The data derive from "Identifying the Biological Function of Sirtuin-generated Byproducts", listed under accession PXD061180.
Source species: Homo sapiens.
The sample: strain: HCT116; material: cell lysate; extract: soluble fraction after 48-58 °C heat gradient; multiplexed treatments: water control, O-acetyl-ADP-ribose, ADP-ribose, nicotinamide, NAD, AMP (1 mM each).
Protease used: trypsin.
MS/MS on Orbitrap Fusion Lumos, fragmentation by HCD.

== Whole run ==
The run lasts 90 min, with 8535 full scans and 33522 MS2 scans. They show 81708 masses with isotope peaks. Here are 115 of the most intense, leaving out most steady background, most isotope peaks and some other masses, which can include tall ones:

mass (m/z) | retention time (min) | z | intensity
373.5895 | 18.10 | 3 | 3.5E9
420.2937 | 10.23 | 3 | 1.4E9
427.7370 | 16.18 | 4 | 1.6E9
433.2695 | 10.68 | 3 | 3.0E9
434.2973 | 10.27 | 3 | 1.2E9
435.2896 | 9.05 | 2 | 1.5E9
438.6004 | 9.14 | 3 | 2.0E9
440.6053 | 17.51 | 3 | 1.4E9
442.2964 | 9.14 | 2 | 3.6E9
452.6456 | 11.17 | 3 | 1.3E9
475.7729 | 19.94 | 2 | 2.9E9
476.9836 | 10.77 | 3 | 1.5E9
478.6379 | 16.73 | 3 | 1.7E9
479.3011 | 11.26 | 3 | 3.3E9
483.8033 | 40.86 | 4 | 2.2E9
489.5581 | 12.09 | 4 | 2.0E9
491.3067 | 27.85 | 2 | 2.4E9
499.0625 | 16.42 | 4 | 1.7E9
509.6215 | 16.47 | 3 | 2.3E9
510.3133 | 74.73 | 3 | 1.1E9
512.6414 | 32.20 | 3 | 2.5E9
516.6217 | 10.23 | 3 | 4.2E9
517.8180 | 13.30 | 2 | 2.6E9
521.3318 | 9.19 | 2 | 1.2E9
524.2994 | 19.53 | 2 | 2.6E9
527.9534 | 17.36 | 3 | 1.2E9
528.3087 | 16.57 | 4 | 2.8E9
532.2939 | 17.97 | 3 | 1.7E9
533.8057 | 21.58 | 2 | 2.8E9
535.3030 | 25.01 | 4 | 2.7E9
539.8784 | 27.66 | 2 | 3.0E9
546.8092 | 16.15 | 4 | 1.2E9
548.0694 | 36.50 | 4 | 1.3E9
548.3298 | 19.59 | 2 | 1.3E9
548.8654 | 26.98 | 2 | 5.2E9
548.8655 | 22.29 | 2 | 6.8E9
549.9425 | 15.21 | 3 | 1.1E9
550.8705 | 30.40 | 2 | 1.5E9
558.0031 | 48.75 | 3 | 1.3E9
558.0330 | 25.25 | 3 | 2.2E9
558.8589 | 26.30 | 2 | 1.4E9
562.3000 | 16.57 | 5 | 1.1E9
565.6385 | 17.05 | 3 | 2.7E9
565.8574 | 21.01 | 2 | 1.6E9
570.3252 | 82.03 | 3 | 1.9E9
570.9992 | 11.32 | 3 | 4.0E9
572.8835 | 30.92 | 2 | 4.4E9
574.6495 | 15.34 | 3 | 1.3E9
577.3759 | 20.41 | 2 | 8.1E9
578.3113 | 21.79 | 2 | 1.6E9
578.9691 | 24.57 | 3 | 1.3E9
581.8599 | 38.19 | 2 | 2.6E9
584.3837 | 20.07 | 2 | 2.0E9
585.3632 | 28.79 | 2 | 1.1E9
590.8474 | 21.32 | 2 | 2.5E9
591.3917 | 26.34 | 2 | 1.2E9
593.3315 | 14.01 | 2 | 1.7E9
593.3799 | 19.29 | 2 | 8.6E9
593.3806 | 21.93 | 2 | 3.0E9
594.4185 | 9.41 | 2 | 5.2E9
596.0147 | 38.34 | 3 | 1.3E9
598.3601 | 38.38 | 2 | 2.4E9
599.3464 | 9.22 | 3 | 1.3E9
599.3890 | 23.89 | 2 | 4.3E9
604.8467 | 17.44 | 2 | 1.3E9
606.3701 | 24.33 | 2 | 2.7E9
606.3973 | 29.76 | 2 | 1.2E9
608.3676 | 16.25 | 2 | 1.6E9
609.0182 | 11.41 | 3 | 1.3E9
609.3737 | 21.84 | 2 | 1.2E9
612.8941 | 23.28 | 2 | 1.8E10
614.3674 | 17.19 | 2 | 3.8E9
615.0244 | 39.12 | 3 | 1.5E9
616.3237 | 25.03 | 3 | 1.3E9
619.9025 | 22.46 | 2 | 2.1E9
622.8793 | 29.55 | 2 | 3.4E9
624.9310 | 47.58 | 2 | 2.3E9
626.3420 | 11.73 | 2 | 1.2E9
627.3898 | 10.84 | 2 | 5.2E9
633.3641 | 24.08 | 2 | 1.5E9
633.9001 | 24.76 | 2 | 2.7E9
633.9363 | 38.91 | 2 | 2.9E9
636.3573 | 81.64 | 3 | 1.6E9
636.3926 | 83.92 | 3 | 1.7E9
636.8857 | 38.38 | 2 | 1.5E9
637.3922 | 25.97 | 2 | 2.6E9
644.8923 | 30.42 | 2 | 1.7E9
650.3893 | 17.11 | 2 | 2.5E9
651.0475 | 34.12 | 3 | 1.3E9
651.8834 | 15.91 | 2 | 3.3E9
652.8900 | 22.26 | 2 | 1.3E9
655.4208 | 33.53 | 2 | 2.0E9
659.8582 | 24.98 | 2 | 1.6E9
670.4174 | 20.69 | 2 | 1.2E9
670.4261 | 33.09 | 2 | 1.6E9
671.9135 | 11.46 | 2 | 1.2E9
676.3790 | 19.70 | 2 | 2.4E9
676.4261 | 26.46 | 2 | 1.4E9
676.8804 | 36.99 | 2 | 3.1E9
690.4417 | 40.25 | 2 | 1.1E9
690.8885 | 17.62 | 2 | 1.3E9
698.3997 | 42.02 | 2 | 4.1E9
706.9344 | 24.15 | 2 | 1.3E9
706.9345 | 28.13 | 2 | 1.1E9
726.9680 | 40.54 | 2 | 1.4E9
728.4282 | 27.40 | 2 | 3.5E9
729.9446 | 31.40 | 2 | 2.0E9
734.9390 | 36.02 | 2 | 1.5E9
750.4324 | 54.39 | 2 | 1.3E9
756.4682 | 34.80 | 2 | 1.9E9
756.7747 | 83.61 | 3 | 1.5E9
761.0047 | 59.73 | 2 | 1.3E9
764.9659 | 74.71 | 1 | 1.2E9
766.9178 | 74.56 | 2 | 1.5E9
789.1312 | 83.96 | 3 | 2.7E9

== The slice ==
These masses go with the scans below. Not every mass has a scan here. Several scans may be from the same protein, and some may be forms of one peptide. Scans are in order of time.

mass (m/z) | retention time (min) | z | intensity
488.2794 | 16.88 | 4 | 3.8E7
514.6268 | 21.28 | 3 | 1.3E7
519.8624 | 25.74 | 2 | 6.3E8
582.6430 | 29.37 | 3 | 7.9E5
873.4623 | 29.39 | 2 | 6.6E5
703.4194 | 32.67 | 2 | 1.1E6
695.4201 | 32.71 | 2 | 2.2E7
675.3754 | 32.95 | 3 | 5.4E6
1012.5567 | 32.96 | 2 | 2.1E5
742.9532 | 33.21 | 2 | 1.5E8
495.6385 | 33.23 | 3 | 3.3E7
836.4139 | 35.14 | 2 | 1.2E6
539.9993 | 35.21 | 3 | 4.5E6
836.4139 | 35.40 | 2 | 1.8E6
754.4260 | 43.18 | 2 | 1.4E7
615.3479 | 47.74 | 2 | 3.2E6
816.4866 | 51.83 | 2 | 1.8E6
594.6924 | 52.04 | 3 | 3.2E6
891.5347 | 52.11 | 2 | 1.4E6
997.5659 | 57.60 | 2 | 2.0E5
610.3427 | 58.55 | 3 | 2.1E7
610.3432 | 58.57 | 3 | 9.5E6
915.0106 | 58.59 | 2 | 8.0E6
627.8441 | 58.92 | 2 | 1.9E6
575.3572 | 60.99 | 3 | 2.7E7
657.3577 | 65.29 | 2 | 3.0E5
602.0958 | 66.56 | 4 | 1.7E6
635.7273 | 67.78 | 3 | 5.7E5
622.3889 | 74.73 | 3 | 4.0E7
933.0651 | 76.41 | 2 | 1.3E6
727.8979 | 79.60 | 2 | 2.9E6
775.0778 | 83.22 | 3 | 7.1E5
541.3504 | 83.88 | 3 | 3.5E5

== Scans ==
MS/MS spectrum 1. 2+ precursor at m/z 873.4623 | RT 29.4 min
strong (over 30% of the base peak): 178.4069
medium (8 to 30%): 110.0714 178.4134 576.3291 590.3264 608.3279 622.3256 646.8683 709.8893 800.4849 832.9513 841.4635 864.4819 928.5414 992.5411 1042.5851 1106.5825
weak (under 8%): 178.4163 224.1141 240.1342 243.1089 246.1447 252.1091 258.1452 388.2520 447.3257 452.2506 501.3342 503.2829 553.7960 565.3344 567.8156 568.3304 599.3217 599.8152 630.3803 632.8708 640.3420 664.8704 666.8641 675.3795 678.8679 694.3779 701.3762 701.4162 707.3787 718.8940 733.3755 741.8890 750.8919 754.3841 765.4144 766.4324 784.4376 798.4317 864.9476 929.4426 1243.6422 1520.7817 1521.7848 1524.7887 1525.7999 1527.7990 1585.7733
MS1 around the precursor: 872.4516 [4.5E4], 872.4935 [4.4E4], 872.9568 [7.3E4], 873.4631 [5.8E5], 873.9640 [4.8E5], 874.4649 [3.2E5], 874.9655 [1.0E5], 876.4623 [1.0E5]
Peptide call: (tmtpro)-M(ox)IEAVQNHIGSLN - 0.99
Source protein: Thioredoxin reductase 1, cytoplasmic (TXNRD1, Q16881)
Assigned peaks:
immonium H: 110.0714
int IGS-H2O: 240.1342
y2+: 246.1447
int IGS: 258.1452
b1+: 452.2506
b2-CH4SO+: 501.3342
y5+: 503.2829
b2+: 565.3344
b8++: 622.3256
b3-CH4SO+: 630.3803
y6+: 640.3420
b9++: 678.8679
b3+: 694.3779
b4-CH4SO+: 701.4162
b10++: 707.3787
b11-H2O++: 741.8890
b11++: 750.8919
y7+: 754.3841
b4+: 765.4144
b12-H2O++: 798.4317
b5-CH4SO+: 800.4849
prec-CH4SO++: 841.4635
b5+: 864.4819
prec-NH3++: 864.9476
b6-CH4SO+: 928.5414
b6+: 992.5411
b7-CH4SO+: 1042.5851
b7+: 1106.5825
b8+: 1243.6422

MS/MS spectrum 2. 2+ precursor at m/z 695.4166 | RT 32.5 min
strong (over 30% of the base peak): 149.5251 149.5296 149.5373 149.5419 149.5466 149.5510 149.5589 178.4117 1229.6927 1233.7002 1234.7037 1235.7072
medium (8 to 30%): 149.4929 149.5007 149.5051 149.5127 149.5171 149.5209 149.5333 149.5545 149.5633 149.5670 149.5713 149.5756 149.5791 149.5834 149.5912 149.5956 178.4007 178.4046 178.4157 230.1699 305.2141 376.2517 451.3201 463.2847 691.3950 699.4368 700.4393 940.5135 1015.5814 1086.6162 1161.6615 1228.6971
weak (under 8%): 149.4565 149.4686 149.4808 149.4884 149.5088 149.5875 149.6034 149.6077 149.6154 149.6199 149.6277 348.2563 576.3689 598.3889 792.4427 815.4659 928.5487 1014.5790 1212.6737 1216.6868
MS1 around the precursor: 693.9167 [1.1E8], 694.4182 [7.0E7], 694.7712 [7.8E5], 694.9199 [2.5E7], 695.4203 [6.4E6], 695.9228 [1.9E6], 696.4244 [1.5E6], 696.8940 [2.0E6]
Peptide call: (tmtpro)-ASLDTFK(tmtpro) - 0.85
Source protein: Beta-centractin (ACTR1B, P42025) (or a close relative)
Assigned peaks:
cleaved tag: 305.2141
a1+: 348.2563
b1+: 376.2517
y1+: 451.3201
b2+: 463.2847
b3+: 576.3689
y2+: 598.3889
b4+: 691.3950
y3+: 699.4368
b5+: 792.4427
y6+: 1014.5790

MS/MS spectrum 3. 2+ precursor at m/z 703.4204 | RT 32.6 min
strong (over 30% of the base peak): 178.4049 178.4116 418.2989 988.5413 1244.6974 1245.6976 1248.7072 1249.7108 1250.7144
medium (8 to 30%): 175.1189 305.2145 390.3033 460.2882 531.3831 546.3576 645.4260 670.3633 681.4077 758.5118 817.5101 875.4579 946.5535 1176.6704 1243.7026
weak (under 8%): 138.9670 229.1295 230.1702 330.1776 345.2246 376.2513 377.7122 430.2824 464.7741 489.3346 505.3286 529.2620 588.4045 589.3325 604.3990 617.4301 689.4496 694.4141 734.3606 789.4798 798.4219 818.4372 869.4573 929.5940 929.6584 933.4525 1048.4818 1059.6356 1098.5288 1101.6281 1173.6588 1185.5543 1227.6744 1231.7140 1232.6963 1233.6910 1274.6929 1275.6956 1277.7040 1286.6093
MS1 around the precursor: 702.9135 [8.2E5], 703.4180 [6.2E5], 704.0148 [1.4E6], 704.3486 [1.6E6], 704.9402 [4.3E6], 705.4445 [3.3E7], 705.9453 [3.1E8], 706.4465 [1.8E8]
Peptide call: (tmtpro)-ILGTQEITAR - 0.99
Source protein: EH domain-binding protein 1-like protein 1 (EHBP1L1, Q8N3D4)
Assigned peaks:
y1+: 175.1189
y2-NH3+: 229.1295
cleaved tag: 305.2145
y3-NH3+: 330.1776
a1+: 390.3033
b1+: 418.2989
y4+: 460.2882
b2+: 531.3831
b3+: 588.4045
y5+: 589.3325
b4+: 689.4496
prec-H2O++: 694.4141
b5+: 817.5101
y7+: 818.4372
y8+: 875.4579
b6+: 946.5535
y9+: 988.5413
b7+: 1059.6356
b9+: 1231.7140

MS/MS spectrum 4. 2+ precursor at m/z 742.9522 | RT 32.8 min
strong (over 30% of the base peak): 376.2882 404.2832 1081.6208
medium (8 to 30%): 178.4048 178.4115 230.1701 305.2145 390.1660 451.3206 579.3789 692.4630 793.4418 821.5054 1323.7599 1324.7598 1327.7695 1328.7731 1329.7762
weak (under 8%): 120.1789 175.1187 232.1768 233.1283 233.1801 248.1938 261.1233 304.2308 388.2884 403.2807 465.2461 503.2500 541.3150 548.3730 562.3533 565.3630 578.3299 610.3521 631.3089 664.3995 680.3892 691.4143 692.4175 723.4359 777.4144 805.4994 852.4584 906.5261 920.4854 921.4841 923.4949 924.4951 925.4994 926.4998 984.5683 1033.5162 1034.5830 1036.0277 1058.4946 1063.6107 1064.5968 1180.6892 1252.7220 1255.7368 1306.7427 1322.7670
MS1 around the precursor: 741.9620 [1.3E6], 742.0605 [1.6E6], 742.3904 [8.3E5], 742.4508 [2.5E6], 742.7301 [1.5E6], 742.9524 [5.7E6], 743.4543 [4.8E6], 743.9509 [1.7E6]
Peptide call: (tmtpro)-VPYEIQK(tmtpro) - 0.99
Source protein: N-myc-interactor (NMI, Q13287)
Assigned peaks:
int PY-CO: 233.1283
int PY: 261.1233
cleaved tag: 305.2145
a1+: 376.2882
int PYE: 390.1660
b1+: 404.2832
y1+: 451.3206
int PYEI: 503.2500
y6++: 541.3150
y2-NH3+: 562.3533
y2+: 579.3789
int PYEIQ: 631.3089
b3+: 664.3995
y3+: 692.4630
b4+: 793.4418
y4+: 821.5054
b5+: 906.5261
y5+: 984.5683
b6+: 1034.5830
y6-H2O+: 1063.6107
y6-NH3+: 1064.5968
y6+: 1081.6208

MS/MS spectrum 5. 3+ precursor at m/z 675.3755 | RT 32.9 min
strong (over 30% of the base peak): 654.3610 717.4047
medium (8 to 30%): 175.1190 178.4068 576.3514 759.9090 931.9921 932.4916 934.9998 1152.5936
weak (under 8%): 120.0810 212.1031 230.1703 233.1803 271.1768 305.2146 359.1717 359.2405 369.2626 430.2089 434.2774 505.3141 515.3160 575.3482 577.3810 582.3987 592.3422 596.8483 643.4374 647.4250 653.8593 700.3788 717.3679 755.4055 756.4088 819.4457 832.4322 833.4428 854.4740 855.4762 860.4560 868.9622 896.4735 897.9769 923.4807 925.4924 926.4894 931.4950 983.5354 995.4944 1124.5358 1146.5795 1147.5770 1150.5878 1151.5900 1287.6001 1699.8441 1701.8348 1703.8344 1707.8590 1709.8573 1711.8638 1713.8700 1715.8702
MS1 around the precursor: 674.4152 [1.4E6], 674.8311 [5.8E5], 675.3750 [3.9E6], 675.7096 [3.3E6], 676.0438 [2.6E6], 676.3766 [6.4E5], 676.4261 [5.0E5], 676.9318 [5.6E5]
Peptide call: (tmtpro)-K(tmtpro)YEYDPNFAIR - 0.99
Source protein: 5'-nucleotidase domain-containing protein 3 (NT5DC3, Q86UY8)
Assigned peaks:
immonium F: 120.0810
y1+: 175.1190
int PN: 212.1031
y2-NH3+: 271.1768
cleaved tag: 305.2146
int PNF: 359.1717
y3+: 359.2405
b1++: 369.2626
int PNFA: 430.2089
b3++: 515.3160
b4++: 596.8483
b5++: 654.3610
y6-NH3+: 700.3788
y6+: 717.4047
b7++: 759.9090
y7+: 832.4322
b8++: 833.4428
b9-NH3++: 860.4560
b9++: 868.9622
y8+: 995.4944
y9+: 1124.5358
y10+: 1287.6001

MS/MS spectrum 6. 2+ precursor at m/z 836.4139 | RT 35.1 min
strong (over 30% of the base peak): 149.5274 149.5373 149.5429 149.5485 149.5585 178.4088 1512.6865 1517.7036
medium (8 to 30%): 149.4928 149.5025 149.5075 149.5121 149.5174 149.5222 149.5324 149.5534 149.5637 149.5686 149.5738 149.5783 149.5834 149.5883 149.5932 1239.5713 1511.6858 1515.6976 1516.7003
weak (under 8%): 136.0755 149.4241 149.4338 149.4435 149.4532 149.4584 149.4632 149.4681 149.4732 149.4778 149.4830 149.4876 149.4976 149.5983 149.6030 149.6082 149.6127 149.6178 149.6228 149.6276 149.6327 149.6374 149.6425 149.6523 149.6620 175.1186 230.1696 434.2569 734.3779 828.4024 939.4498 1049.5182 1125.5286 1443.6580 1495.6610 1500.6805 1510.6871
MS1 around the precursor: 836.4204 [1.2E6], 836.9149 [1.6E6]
Peptide call: (tmtpro)-ENWWQYTQGR - 0.90
Source protein: [Pyruvate dehydrogenase [acetyl-transferring]]-phosphatase 1, mitochondrial (PDP1, Q9P0J1)
Assigned peaks:
immonium Y: 136.0755
y1+: 175.1186
b1+: 434.2569
b3+: 734.3779

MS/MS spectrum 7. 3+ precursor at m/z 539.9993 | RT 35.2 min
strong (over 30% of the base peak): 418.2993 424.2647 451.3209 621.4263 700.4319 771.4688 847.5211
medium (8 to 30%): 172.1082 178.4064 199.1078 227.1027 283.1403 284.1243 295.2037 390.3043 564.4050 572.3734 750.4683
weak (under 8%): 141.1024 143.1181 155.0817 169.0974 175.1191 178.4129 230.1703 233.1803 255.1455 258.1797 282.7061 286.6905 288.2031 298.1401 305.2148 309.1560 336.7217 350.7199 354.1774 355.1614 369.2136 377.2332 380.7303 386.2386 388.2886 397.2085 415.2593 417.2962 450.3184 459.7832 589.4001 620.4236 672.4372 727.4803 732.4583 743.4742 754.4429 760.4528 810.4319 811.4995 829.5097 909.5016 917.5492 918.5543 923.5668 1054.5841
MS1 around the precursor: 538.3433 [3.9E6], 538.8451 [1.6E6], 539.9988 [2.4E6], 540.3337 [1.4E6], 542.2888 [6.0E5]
Peptide call: (tmtpro)-LPGQAPEGLK(tmtpro) - 0.99
Source protein: Zinc finger protein 609 (ZNF609, O15014)
Assigned peaks:
int AP-CO: 141.1024
int PG: 155.0817
int AP: 169.0974
int PE-CO: 199.1078
int PE: 227.1027
y2++: 282.7061
int PGQ: 283.1403
int PEG: 284.1243
int APE: 298.1401
cleaved tag: 305.2148
int PGQA: 354.1774
int APEG: 355.1614
a1+: 390.3043
int PEGL: 397.2085
y5-H2O++: 415.2593
b1+: 418.2993
y5++: 424.2647
y1+: 451.3209
y6++: 459.7832
y2+: 564.4050
b3+: 572.3734
y3+: 621.4263
a4+: 672.4372
b4+: 700.4319
y4-H2O+: 732.4583
a5+: 743.4742
y4+: 750.4683
b5-NH3+: 754.4429
b5+: 771.4688
y5-H2O+: 829.5097
y5+: 847.5211
y6+: 918.5543
b8+: 1054.5841

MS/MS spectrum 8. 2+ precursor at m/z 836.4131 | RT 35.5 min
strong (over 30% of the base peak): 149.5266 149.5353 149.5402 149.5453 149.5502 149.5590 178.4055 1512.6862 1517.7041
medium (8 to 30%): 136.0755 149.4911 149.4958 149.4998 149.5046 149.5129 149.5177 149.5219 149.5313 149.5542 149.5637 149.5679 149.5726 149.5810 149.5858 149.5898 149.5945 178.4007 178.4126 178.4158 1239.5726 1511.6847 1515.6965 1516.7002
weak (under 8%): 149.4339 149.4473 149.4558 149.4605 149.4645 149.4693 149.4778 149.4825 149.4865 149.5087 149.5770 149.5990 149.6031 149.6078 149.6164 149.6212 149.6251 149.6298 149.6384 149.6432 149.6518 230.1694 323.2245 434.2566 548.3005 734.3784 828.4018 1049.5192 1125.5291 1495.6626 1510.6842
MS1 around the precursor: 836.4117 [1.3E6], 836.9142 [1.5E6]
Peptide call: (tmtpro)-ENWWQYTQGR - 0.85
Source protein: [Pyruvate dehydrogenase [acetyl-transferring]]-phosphatase 1, mitochondrial (PDP1, Q9P0J1)
Assigned peaks:
immonium Y: 136.0755
b1+: 434.2566
b2+: 548.3005
b3+: 734.3784

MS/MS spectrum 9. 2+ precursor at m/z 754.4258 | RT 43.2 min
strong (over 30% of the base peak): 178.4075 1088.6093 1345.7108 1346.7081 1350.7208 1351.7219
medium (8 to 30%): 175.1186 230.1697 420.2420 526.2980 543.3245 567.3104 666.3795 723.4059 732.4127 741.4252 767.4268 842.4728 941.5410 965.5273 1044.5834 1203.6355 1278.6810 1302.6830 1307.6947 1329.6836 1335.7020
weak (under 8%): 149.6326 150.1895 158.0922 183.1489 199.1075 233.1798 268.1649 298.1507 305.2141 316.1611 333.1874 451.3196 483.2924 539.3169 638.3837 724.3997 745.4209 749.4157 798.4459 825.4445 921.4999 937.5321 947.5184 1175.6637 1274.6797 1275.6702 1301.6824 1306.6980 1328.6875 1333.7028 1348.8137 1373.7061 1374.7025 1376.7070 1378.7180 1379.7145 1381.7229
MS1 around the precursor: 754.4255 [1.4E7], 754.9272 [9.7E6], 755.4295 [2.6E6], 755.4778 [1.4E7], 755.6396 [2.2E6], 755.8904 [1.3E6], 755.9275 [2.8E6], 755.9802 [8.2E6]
Peptide call: (tmtpro)-DFVTPTPLGTR - 0.99
Source protein: Thioredoxin reductase 1, cytoplasmic (TXNRD1, Q16881)
Assigned peaks:
y1-NH3+: 158.0922
y1+: 175.1186
int PLG: 268.1649
cleaved tag: 305.2141
y3-NH3+: 316.1611
y3+: 333.1874
b1+: 420.2420
y5-NH3+: 526.2980
a2+: 539.3169
y5+: 543.3245
b2+: 567.3104
a3+: 638.3837
b3+: 666.3795
y7-NH3+: 724.3997
y7+: 741.4252
prec-H2O++: 745.4209
b4-H2O+: 749.4157
b4+: 767.4268
y8-NH3+: 825.4445
y8+: 842.4728
a6+: 937.5321
y9+: 941.5410
b6-H2O+: 947.5184
b6+: 965.5273
y10+: 1088.6093
b8+: 1175.6637

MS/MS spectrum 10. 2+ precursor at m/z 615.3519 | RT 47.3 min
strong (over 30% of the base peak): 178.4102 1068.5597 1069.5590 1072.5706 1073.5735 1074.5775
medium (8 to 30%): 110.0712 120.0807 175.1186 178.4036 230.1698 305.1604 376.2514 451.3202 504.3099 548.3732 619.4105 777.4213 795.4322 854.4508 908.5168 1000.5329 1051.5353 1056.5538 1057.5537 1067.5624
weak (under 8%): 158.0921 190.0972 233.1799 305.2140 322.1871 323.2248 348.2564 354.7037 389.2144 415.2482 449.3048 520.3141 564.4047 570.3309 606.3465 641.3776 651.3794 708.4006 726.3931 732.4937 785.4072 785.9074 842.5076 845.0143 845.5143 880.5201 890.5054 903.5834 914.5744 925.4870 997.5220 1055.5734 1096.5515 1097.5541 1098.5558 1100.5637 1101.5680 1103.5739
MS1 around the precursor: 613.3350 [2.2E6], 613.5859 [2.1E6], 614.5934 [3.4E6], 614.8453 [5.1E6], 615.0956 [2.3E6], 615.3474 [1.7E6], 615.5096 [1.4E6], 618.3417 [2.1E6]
Peptide call: (tmtpro)-AQFGSIFR - 0.50; or (tmtpro)-AQFGSLFR - 0.50
The sequence fits with Ile and with Leu.
Source protein: 5'-nucleotidase domain-containing protein 3 (NT5DC3, Q86UY8) (or a close relative)
Assigned peaks (top candidate):
immonium F: 120.0807
y1-NH3+: 158.0921
y1+: 175.1186
y2-NH3+: 305.1604
cleaved tag: 305.2140
y2+: 322.1871
a1+: 348.2564
b1+: 376.2514
b2+: 504.3099
prec-H2O++: 606.3465
b3+: 651.3794
b4+: 708.4006
y6+: 726.3931
b5-H2O+: 777.4213
b5+: 795.4322
y7+: 854.4508
a6+: 880.5201
b6-H2O+: 890.5054
b6+: 908.5168

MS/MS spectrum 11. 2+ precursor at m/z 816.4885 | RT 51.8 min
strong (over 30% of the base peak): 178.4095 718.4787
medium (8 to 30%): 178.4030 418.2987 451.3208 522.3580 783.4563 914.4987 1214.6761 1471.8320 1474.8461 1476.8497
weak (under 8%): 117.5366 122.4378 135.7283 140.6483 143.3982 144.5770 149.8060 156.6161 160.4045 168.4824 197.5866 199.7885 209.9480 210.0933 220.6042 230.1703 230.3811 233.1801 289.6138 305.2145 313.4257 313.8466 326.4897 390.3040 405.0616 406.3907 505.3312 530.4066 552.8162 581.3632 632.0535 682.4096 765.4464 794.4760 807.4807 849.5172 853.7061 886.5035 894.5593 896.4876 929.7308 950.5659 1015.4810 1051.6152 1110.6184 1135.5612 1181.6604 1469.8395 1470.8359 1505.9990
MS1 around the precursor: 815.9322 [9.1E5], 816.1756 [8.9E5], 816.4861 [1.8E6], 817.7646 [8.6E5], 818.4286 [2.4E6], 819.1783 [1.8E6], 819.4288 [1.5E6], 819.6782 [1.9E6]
Peptide call: (tmtpro)-LYTTMPVAK(tmtpro) - 0.99
Source protein: Eukaryotic translation initiation factor 3 subunit L (EIF3L, Q9Y262)
Assigned peaks:
cleaved tag: 305.2145
a1+: 390.3040
b1+: 418.2987
y1+: 451.3208
y2-NH3+: 505.3312
y2+: 522.3580
b2+: 581.3632
b3+: 682.4096
y4+: 718.4787
b4-H2O+: 765.4464
b4+: 783.4563
prec-H2O++: 807.4807
y5+: 849.5172
a5+: 886.5035
b5-H2O+: 896.4876
b5+: 914.4987
y6+: 950.5659
y7+: 1051.6152
b7+: 1110.6184
b8+: 1181.6604
y8+: 1214.6761

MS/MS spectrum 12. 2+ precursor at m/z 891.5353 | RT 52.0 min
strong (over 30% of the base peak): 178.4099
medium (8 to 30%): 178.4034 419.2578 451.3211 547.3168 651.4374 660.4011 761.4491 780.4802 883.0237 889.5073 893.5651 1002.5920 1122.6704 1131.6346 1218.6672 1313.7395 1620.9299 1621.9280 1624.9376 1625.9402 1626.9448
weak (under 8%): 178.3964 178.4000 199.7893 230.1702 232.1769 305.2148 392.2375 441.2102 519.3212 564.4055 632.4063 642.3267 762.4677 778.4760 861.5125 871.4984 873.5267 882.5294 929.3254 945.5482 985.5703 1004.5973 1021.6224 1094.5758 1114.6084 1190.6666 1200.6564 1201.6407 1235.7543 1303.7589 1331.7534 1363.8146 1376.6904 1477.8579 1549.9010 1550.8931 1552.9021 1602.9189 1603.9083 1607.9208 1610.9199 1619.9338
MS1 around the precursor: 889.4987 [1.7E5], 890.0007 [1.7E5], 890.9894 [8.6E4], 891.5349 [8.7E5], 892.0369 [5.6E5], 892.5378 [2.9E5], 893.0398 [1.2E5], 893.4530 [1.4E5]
Peptide call: (tmtpro)-NQITQLESLK(tmtpro) - 0.99
Source protein: Centrosomal protein of 55 kDa (CEP55, Q53EZ4)
Assigned peaks:
cleaved tag: 305.2148
b1+: 419.2578
y1+: 451.3211
a2+: 519.3212
b2+: 547.3168
y2+: 564.4055
a3+: 632.4063
y3+: 651.4374
b3+: 660.4011
b4+: 761.4491
y4-H2O+: 762.4677
y4+: 780.4802
a5+: 861.5125
b5-H2O+: 871.4984
prec-H2O++: 882.5294
prec-NH3++: 883.0237
b5+: 889.5073
y5+: 893.5651
b6-NH3+: 985.5703
b6+: 1002.5920
y6-NH3+: 1004.5973
y6+: 1021.6224
b7-NH3+: 1114.6084
y7+: 1122.6704
b7+: 1131.6346
a8+: 1190.6666
b8-H2O+: 1200.6564
b8-NH3+: 1201.6407
b8+: 1218.6672
y8+: 1235.7543
a9+: 1303.7589
b9-H2O+: 1313.7395
b9+: 1331.7534
y9+: 1363.8146

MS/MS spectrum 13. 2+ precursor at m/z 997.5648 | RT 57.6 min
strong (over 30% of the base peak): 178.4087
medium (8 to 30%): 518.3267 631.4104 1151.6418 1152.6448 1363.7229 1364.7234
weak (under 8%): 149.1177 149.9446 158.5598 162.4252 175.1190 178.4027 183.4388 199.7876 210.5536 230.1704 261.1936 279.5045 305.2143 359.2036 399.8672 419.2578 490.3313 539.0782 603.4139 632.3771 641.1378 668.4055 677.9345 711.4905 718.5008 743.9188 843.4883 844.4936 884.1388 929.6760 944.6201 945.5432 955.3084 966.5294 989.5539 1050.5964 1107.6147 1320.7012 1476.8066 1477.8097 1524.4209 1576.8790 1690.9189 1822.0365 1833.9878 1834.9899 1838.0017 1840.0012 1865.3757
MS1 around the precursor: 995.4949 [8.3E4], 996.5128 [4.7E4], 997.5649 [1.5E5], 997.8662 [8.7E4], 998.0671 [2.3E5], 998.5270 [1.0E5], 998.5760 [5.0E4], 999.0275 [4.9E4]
Peptide call: (tmtpro)-NVIPDTPPSTPLVPSR - 0.99
Source protein: A-kinase anchor protein 11 (AKAP11, Q9UKA4)
Assigned peaks:
y1+: 175.1190
cleaved tag: 305.2143
y3+: 359.2036
b1+: 419.2578
a2+: 490.3313
b2+: 518.3267
a3+: 603.4139
b3+: 631.4104
y6+: 668.4055
b5+: 843.4883
b5+ isotope: 844.4936
y10+: 1050.5964
y11+: 1151.6418
y13+: 1363.7229
y14+: 1476.8066

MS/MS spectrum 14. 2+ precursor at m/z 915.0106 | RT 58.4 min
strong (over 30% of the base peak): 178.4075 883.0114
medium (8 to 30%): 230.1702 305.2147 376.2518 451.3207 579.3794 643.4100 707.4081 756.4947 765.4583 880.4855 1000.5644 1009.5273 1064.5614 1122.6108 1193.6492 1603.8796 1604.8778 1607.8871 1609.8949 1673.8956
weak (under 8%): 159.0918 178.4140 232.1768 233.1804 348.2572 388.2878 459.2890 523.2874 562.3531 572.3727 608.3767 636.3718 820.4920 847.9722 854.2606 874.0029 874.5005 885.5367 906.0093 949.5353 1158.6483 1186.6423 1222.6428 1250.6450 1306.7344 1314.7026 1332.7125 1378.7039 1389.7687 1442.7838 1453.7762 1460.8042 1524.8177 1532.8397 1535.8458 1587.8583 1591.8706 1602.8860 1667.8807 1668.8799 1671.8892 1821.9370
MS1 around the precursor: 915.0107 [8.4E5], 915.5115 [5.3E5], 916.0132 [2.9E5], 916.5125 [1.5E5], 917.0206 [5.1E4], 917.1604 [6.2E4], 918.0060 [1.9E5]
Peptide call: (tmtpro)-AM(ox)LAIEDWQK(tmtpro) - 0.99
Source protein: EH domain-binding protein 1-like protein 1 (EHBP1L1, Q8N3D4) (or a close relative)
Assigned peaks:
immonium W: 159.0918
cleaved tag: 305.2147
a1+: 348.2572
b1+: 376.2518
y1+: 451.3207
b2-CH4SO+: 459.2890
b2+: 523.2874
y2-NH3+: 562.3531
b3-CH4SO+: 572.3727
y2+: 579.3794
a3+: 608.3767
b3+: 636.3718
b4-CH4SO+: 643.4100
b4+: 707.4081
b5-CH4SO+: 756.4947
y3+: 765.4583
b5+: 820.4920
y4+: 880.4855
prec-CH4SO++: 883.0114
b6-CH4SO+: 885.5367
prec-H2O++: 906.0093
b6+: 949.5353
b7-CH4SO+: 1000.5644
y5+: 1009.5273
b7+: 1064.5614
y6+: 1122.6108
b8-CH4SO+: 1186.6423
y7+: 1193.6492
a8+: 1222.6428
b8+: 1250.6450
y8+: 1306.7344
b9-CH4SO+: 1314.7026
b9+: 1378.7039
y9-CH4SO+: 1389.7687
y9+: 1453.7762

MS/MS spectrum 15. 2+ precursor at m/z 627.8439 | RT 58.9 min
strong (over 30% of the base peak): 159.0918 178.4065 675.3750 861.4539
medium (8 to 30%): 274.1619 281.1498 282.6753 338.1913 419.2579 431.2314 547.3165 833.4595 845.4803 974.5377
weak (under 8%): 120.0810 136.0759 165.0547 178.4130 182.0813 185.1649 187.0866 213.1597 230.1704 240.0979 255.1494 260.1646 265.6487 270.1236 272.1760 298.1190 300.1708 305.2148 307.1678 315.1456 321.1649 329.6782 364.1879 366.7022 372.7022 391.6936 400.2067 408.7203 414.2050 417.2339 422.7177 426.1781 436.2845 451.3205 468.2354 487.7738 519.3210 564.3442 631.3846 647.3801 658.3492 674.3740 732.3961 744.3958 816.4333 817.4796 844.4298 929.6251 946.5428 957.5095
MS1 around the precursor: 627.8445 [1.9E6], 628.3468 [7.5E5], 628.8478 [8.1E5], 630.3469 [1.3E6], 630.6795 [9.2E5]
Peptide call: (tmtpro)-NQQWLVY - 0.99
Source protein: Centrosomal protein of 55 kDa (CEP55, Q53EZ4)
Assigned peaks:
immonium Y: 136.0759
immonium W: 159.0918
y1+: 182.0813
int LV-CO: 185.1649
int LV: 213.1597
int WL-CO: 272.1760
y2+: 281.1498
int WL: 300.1708
cleaved tag: 305.2148
int QW: 315.1456
b1+: 419.2579
a2+: 519.3210
b2+: 547.3165
a3+: 647.3801
b3-NH3+: 658.3492
b3+: 675.3750
a4+: 833.4595
b4-NH3+: 844.4298
b4+: 861.4539
a5+: 946.5428
b5-NH3+: 957.5095
b5+: 974.5377

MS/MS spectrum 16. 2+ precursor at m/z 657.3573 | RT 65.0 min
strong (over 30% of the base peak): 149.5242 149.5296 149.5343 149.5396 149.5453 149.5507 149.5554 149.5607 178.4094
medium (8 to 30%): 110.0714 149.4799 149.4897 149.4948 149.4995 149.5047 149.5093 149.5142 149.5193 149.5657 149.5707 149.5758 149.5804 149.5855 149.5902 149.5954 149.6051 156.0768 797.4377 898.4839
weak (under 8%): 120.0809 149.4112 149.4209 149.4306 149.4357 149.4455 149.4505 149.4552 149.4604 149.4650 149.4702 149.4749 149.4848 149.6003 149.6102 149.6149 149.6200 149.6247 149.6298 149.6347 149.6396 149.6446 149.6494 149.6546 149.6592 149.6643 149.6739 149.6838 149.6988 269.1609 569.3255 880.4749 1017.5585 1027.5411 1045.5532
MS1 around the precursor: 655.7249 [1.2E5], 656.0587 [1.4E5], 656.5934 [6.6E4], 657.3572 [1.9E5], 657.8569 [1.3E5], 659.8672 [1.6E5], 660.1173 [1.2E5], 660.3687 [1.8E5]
Peptide call: (tmtpro)-YTLDTFLH - 0.75
Source protein: A-kinase anchor protein 11 (AKAP11, Q9UKA4), if the peptide is right
Assigned peaks:
immonium H: 110.0714
immonium F: 120.0809
y1+: 156.0768
y2+: 269.1609
b2+: 569.3255
b4+: 797.4377
b5-H2O+: 880.4749
b5+: 898.4839
a6+: 1017.5585
b6-H2O+: 1027.5411
b6+: 1045.5532

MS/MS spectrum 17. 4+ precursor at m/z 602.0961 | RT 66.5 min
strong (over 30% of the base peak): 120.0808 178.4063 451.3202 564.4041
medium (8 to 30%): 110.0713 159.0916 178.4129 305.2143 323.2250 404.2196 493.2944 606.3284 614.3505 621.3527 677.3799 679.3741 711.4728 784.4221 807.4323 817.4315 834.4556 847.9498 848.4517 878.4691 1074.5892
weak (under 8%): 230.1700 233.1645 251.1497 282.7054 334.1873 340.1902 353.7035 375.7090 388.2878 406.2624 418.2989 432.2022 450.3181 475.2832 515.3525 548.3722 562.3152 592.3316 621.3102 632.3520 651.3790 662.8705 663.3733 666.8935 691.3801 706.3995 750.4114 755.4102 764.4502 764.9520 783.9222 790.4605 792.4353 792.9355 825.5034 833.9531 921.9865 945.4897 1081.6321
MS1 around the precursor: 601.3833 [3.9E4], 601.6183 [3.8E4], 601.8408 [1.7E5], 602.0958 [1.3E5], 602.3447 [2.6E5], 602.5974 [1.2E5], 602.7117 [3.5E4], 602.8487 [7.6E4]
Peptide call: (tmtpro)-TSWAGAPVHLGQGQFLK(tmtpro) - 0.99
Source protein: Nestin (NES, P48681)
Assigned peaks:
immonium H: 110.0713
immonium F: 120.0808
immonium W: 159.0916
int HL: 251.1497
y2++: 282.7054
cleaved tag: 305.2143
int PVH: 334.1873
b1+: 406.2624
y1+: 451.3202
b2-H2O+: 475.2832
b2+: 493.2944
y2+: 564.4041
b9++: 606.3284
int PVHLGQ: 632.3520
a3+: 651.3790
b10++: 662.8705
b10++ isotope: 663.3733
b3+: 679.3741
b11++: 691.3801
y3+: 711.4728
b4+: 750.4114
b12++: 755.4102
y11++: 764.4502
y11++ isotope: 764.9520
b13++: 783.9222
b5+: 807.4323
b14++: 847.9498
b14++ isotope: 848.4517
b6+: 878.4691
b8+: 1074.5892
y7+: 1081.6321

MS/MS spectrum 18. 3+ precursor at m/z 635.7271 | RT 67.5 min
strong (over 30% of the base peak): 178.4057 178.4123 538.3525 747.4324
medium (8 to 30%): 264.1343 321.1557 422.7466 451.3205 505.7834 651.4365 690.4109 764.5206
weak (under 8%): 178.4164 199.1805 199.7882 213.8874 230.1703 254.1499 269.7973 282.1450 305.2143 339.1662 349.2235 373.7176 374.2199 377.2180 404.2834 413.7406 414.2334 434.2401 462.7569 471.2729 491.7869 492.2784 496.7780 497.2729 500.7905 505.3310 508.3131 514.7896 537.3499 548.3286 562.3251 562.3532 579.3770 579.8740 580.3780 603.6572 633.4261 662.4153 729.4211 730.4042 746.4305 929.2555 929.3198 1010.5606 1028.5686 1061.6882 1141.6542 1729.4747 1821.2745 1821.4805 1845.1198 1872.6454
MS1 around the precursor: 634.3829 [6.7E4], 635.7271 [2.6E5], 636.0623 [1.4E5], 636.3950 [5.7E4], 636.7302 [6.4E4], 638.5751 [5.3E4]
Peptide call: (tmtpro)-VTGQGPPSLLLSK(tmtpro) - 0.99
Source protein: Protein FAM91A1 (FAM91A1, Q658Y4)
Assigned peaks:
int PPS-H2O: 264.1343
int PPS: 282.1450
cleaved tag: 305.2143
int GPPS: 339.1662
b1+: 404.2834
y1+: 451.3205
b2+: 505.3310
int PPSLL: 508.3131
y2+: 538.3525
b3+: 562.3532
y8++: 579.8740
y8++ isotope: 580.3780
y3-H2O+: 633.4261
y3+: 651.4365
a4+: 662.4153
b4+: 690.4109
b5-H2O+: 729.4211
b5-NH3+: 730.4042
b5+: 747.4324
y4+: 764.5206
b8-H2O+: 1010.5606
b8+: 1028.5686
y7+: 1061.6882
b9+: 1141.6542

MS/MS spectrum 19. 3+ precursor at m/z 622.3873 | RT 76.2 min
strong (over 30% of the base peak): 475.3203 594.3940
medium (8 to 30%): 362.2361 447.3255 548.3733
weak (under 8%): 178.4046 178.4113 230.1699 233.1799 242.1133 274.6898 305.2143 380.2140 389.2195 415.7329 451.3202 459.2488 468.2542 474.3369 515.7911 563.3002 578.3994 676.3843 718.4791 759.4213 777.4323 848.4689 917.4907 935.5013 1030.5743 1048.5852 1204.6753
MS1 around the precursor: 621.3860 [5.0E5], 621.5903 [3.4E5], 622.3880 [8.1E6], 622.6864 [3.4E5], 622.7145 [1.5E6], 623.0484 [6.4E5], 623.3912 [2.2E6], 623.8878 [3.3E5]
Peptide call: (tmtpro)-EELTASLVGLPK(tmtpro) - 0.90
Source protein: A-kinase anchor protein 11 (AKAP11, Q9UKA4)
Assigned peaks:
y2++: 274.6898
cleaved tag: 305.2143
y1+: 451.3202
y2+: 548.3733
b2+: 563.3002
b3+: 676.3843
y4+: 718.4791
b4-H2O+: 759.4213
b4+: 777.4323
b5+: 848.4689
b6-H2O+: 917.4907
b6+: 935.5013
b7-H2O+: 1030.5743
b7+: 1048.5852
b9+: 1204.6753

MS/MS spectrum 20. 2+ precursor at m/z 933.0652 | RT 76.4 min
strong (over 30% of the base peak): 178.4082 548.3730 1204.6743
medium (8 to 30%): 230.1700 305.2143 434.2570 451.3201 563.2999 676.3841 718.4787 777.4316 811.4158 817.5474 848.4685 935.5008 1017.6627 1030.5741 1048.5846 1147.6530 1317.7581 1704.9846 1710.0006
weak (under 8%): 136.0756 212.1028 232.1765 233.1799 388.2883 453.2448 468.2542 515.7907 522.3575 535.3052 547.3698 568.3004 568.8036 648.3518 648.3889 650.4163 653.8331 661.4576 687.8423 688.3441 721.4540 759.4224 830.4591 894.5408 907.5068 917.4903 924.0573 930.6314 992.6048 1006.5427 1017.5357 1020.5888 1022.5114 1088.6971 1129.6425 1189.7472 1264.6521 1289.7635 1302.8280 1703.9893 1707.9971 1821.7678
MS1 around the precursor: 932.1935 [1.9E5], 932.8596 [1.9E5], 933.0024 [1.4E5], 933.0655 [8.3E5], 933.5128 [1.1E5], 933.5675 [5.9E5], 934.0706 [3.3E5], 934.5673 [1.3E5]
Same neutral mass as scan 19, in a different charge state and at about the same time. Shared peaks include scan 19's b4+, b5+, b6+, b7+, b9+, y1+, y2+ and y4+.
Peptide call: (tmtpro)-EELTASLVGLPK(tmtpro) - 0.99
Source protein: A-kinase anchor protein 11 (AKAP11, Q9UKA4)
Assigned peaks:
cleaved tag: 305.2143
b1+: 434.2570
y1+: 451.3201
a2+: 535.3052
y2+: 548.3730
b2+: 563.2999
a3+: 648.3889
y3+: 661.4576
b3+: 676.3841
y4+: 718.4787
b4-H2O+: 759.4224
b4+: 777.4316
y5+: 817.5474
b5-H2O+: 830.4591
b5+: 848.4685
a6+: 907.5068
b6-H2O+: 917.4903
prec-H2O++: 924.0573
y6+: 930.6314
b6+: 935.5008
y7+: 1017.6627
a7+: 1020.5888
b7-H2O+: 1030.5741
b7+: 1048.5846
y8+: 1088.6971
b8-H2O+: 1129.6425
b8+: 1147.6530
y9+: 1189.7472
b9+: 1204.6743
a10+: 1289.7635
y10+: 1302.8280
b10+: 1317.7581

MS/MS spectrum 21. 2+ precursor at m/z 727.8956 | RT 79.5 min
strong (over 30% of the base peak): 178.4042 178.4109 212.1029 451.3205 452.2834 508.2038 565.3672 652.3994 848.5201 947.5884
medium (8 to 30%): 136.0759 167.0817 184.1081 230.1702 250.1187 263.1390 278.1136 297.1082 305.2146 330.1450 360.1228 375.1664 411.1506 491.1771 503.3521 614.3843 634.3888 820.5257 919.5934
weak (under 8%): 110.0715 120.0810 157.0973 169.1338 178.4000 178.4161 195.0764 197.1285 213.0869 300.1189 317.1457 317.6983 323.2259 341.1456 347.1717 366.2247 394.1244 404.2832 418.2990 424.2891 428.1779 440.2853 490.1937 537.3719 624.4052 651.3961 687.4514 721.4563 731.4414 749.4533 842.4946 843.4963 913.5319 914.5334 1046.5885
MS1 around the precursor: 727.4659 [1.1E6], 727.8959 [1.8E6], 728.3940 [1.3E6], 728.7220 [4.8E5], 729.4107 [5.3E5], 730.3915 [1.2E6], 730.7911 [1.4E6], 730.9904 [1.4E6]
Peptide call: (tmtpro)-FLSPVVPNYD - 0.99
Source protein: Eukaryotic translation initiation factor 3 subunit L (EIF3L, Q9Y262)
Assigned peaks:
immonium F: 120.0810
immonium Y: 136.0759
int PV-CO: 169.1338
int PN-CO: 184.1081
int PV: 197.1285
int PN: 212.1029
int NY-CO: 250.1187
int NY: 278.1136
y2+: 297.1082
cleaved tag: 305.2146
int PNY: 375.1664
y3-NH3+: 394.1244
y3+: 411.1506
a1+: 424.2891
b1+: 452.2834
y4-H2O+: 490.1937
y4-NH3+: 491.1771
y4+: 508.2038
a2+: 537.3719
b2+: 565.3672
a3+: 624.4052
b3-H2O+: 634.3888
b3+: 652.3994
a4+: 721.4563
b4-H2O+: 731.4414
b4+: 749.4533
a5+: 820.5257
b5+: 848.5201
a6+: 919.5934
b6+: 947.5884

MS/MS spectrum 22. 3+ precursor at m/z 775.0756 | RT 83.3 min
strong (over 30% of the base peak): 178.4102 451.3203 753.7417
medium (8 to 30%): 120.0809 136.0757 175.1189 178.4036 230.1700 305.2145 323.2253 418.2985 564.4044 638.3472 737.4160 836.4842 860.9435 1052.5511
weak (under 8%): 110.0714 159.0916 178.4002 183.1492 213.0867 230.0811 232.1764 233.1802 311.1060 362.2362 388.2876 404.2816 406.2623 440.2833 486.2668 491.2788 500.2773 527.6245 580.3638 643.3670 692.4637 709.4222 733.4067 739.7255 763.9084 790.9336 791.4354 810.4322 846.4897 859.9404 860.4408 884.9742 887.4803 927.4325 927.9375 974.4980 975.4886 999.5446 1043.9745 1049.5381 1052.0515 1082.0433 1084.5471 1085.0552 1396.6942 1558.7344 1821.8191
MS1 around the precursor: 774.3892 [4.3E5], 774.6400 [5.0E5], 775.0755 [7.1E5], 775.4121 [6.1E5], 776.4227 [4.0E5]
Peptide call: (tmtpro)-ADLELPWRPLYDM(ox)VER - 0.80
Source protein: Proteasome activator complex subunit 4 (PSME4, Q14997), if the peptide is right
Assigned peaks:
immonium Y: 136.0757
immonium W: 159.0916
y1+: 175.1189
cleaved tag: 305.2145
y4-CH4SO+: 486.2668
b2+: 491.2788
b8++: 643.3670
b4+: 733.4067
prec-CH4SO+++: 753.7417
b5+: 846.4897
b12++: 887.4803
y8-CH4SO+: 974.4980

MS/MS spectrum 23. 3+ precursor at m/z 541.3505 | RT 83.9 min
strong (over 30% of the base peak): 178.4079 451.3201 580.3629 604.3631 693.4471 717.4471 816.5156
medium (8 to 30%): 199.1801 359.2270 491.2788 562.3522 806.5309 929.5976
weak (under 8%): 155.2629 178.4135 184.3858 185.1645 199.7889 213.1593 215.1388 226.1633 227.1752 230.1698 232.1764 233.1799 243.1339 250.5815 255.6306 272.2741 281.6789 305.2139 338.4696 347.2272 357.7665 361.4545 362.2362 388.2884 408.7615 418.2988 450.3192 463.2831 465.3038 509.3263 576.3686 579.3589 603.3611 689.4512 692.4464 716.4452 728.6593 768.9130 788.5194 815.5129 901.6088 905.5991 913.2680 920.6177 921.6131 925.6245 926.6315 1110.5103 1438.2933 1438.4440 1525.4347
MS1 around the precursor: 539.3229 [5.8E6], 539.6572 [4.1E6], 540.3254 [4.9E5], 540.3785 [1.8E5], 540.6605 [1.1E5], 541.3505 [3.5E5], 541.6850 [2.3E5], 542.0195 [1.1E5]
Peptide call: (tmtpro)-GEILVIIEK(tmtpro) - 0.90
Assigned peaks:
int LV-CO: 185.1645
int IL-CO: 199.1801
int LV: 213.1593
int EI-CO: 215.1388
y1++: 226.1633
int IL: 227.1752
int EI: 243.1339
y2-H2O++: 281.6789
cleaved tag: 305.2139
y3++: 347.2272
b1+: 362.2362
y1+: 451.3201
a2+: 463.2831
b2+: 491.2788
y2-H2O+: 562.3522
a3+: 576.3686
y2+: 580.3629
b3+: 604.3631
a4+: 689.4512
y3+: 693.4471
b4+: 717.4471
y4-H2O+: 788.5194
y4+: 806.5309
b5+: 816.5156
a6+: 901.6088
y5+: 905.5991
b6+: 929.5976

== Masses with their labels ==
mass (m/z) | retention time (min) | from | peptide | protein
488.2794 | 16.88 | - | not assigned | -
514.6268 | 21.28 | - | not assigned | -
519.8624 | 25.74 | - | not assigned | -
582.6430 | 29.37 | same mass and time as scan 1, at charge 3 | (tmtpro)-M(ox)IEAVQNHIGSLN | TXNRD1
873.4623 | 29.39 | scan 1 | (tmtpro)-M(ox)IEAVQNHIGSLN | TXNRD1
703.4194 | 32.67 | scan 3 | (tmtpro)-ILGTQEITAR | EHBP1L1
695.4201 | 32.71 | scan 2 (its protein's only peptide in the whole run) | (tmtpro)-ASLDTFK(tmtpro) | ACTR1B (or a close relative) (rests on one peptide)
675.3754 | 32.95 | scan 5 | (tmtpro)-K(tmtpro)YEYDPNFAIR | NT5DC3
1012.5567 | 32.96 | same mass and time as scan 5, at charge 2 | (tmtpro)-K(tmtpro)YEYDPNFAIR | NT5DC3
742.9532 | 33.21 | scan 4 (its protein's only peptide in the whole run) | (tmtpro)-VPYEIQK(tmtpro) | NMI (rests on one peptide)
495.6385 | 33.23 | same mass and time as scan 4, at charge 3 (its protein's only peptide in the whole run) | (tmtpro)-VPYEIQK(tmtpro) | NMI (rests on one peptide)
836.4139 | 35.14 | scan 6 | (tmtpro)-ENWWQYTQGR | PDP1
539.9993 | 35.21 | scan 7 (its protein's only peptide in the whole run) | (tmtpro)-LPGQAPEGLK(tmtpro) | ZNF609 (rests on one peptide)
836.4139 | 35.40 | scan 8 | (tmtpro)-ENWWQYTQGR | PDP1
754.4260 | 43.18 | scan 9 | (tmtpro)-DFVTPTPLGTR | TXNRD1
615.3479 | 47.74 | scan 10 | (tmtpro)-AQFGSIFR (I or L uncertain) | NT5DC3 (or a close relative)
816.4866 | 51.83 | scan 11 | (tmtpro)-LYTTMPVAK(tmtpro) | EIF3L
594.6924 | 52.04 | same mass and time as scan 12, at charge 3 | (tmtpro)-NQITQLESLK(tmtpro) | CEP55
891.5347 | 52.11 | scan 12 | (tmtpro)-NQITQLESLK(tmtpro) | CEP55
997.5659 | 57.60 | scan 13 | (tmtpro)-NVIPDTPPSTPLVPSR | AKAP11
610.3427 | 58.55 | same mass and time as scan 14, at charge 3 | (tmtpro)-AM(ox)LAIEDWQK(tmtpro) | EHBP1L1 (or a close relative)
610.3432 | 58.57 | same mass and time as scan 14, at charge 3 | (tmtpro)-AM(ox)LAIEDWQK(tmtpro) | EHBP1L1 (or a close relative)
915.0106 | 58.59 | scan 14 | (tmtpro)-AM(ox)LAIEDWQK(tmtpro) | EHBP1L1 (or a close relative)
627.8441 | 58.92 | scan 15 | (tmtpro)-NQQWLVY | CEP55
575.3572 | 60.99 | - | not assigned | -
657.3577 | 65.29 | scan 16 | (tmtpro)-YTLDTFLH (uncertain) | AKAP11, if the peptide is right
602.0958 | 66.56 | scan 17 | (tmtpro)-TSWAGAPVHLGQGQFLK(tmtpro) | NES
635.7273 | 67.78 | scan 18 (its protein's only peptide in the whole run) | (tmtpro)-VTGQGPPSLLLSK(tmtpro) | FAM91A1 (rests on one peptide)
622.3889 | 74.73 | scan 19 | (tmtpro)-EELTASLVGLPK(tmtpro) | AKAP11
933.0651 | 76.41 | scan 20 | (tmtpro)-EELTASLVGLPK(tmtpro) | AKAP11
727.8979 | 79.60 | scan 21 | (tmtpro)-FLSPVVPNYD | EIF3L
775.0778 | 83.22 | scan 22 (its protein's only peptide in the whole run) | (tmtpro)-ADLELPWRPLYDM(ox)VER (uncertain) | PSME4, if the peptide is right (rests on one peptide)
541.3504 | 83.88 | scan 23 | (tmtpro)-GEILVIIEK(tmtpro) | -

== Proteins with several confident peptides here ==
- Scans 1 and 9: 2 peptides of Thioredoxin reductase 1, cytoplasmic (TXNRD1, Q16881). These scans cover residues 192-202 and 251-263 of its 649 residues.
- Scans 3 and 14: 2 peptides of EH domain-binding protein 1-like protein 1 (EHBP1L1, Q8N3D4). These scans cover residues 723-732 and 1447-1456 of its 1523 residues. 1 of the peptides could also come from a close relative.
- Scans 5 and 10: 2 peptides of 5'-nucleotidase domain-containing protein 3 (NT5DC3, Q86UY8). These scans cover residues 138-148 and 474-481 of its 548 residues. 1 of the peptides could also come from a close relative.
- Scans 11 and 21: 2 peptides of Eukaryotic translation initiation factor 3 subunit L (EIF3L, Q9Y262). These scans cover residues 420-429 and 466-474 of its 564 residues.
- Scans 12 and 15: 2 peptides of Centrosomal protein of 55 kDa (CEP55, Q53EZ4). These scans cover residues 181-187 and 389-398 of its 464 residues.
- Scans 13, 19 and 20: 2 peptides of A-kinase anchor protein 11 (AKAP11, Q9UKA4). These scans cover residues 1095-1110 and 1471-1482 of its 1901 residues. Scan 16 may belong here too.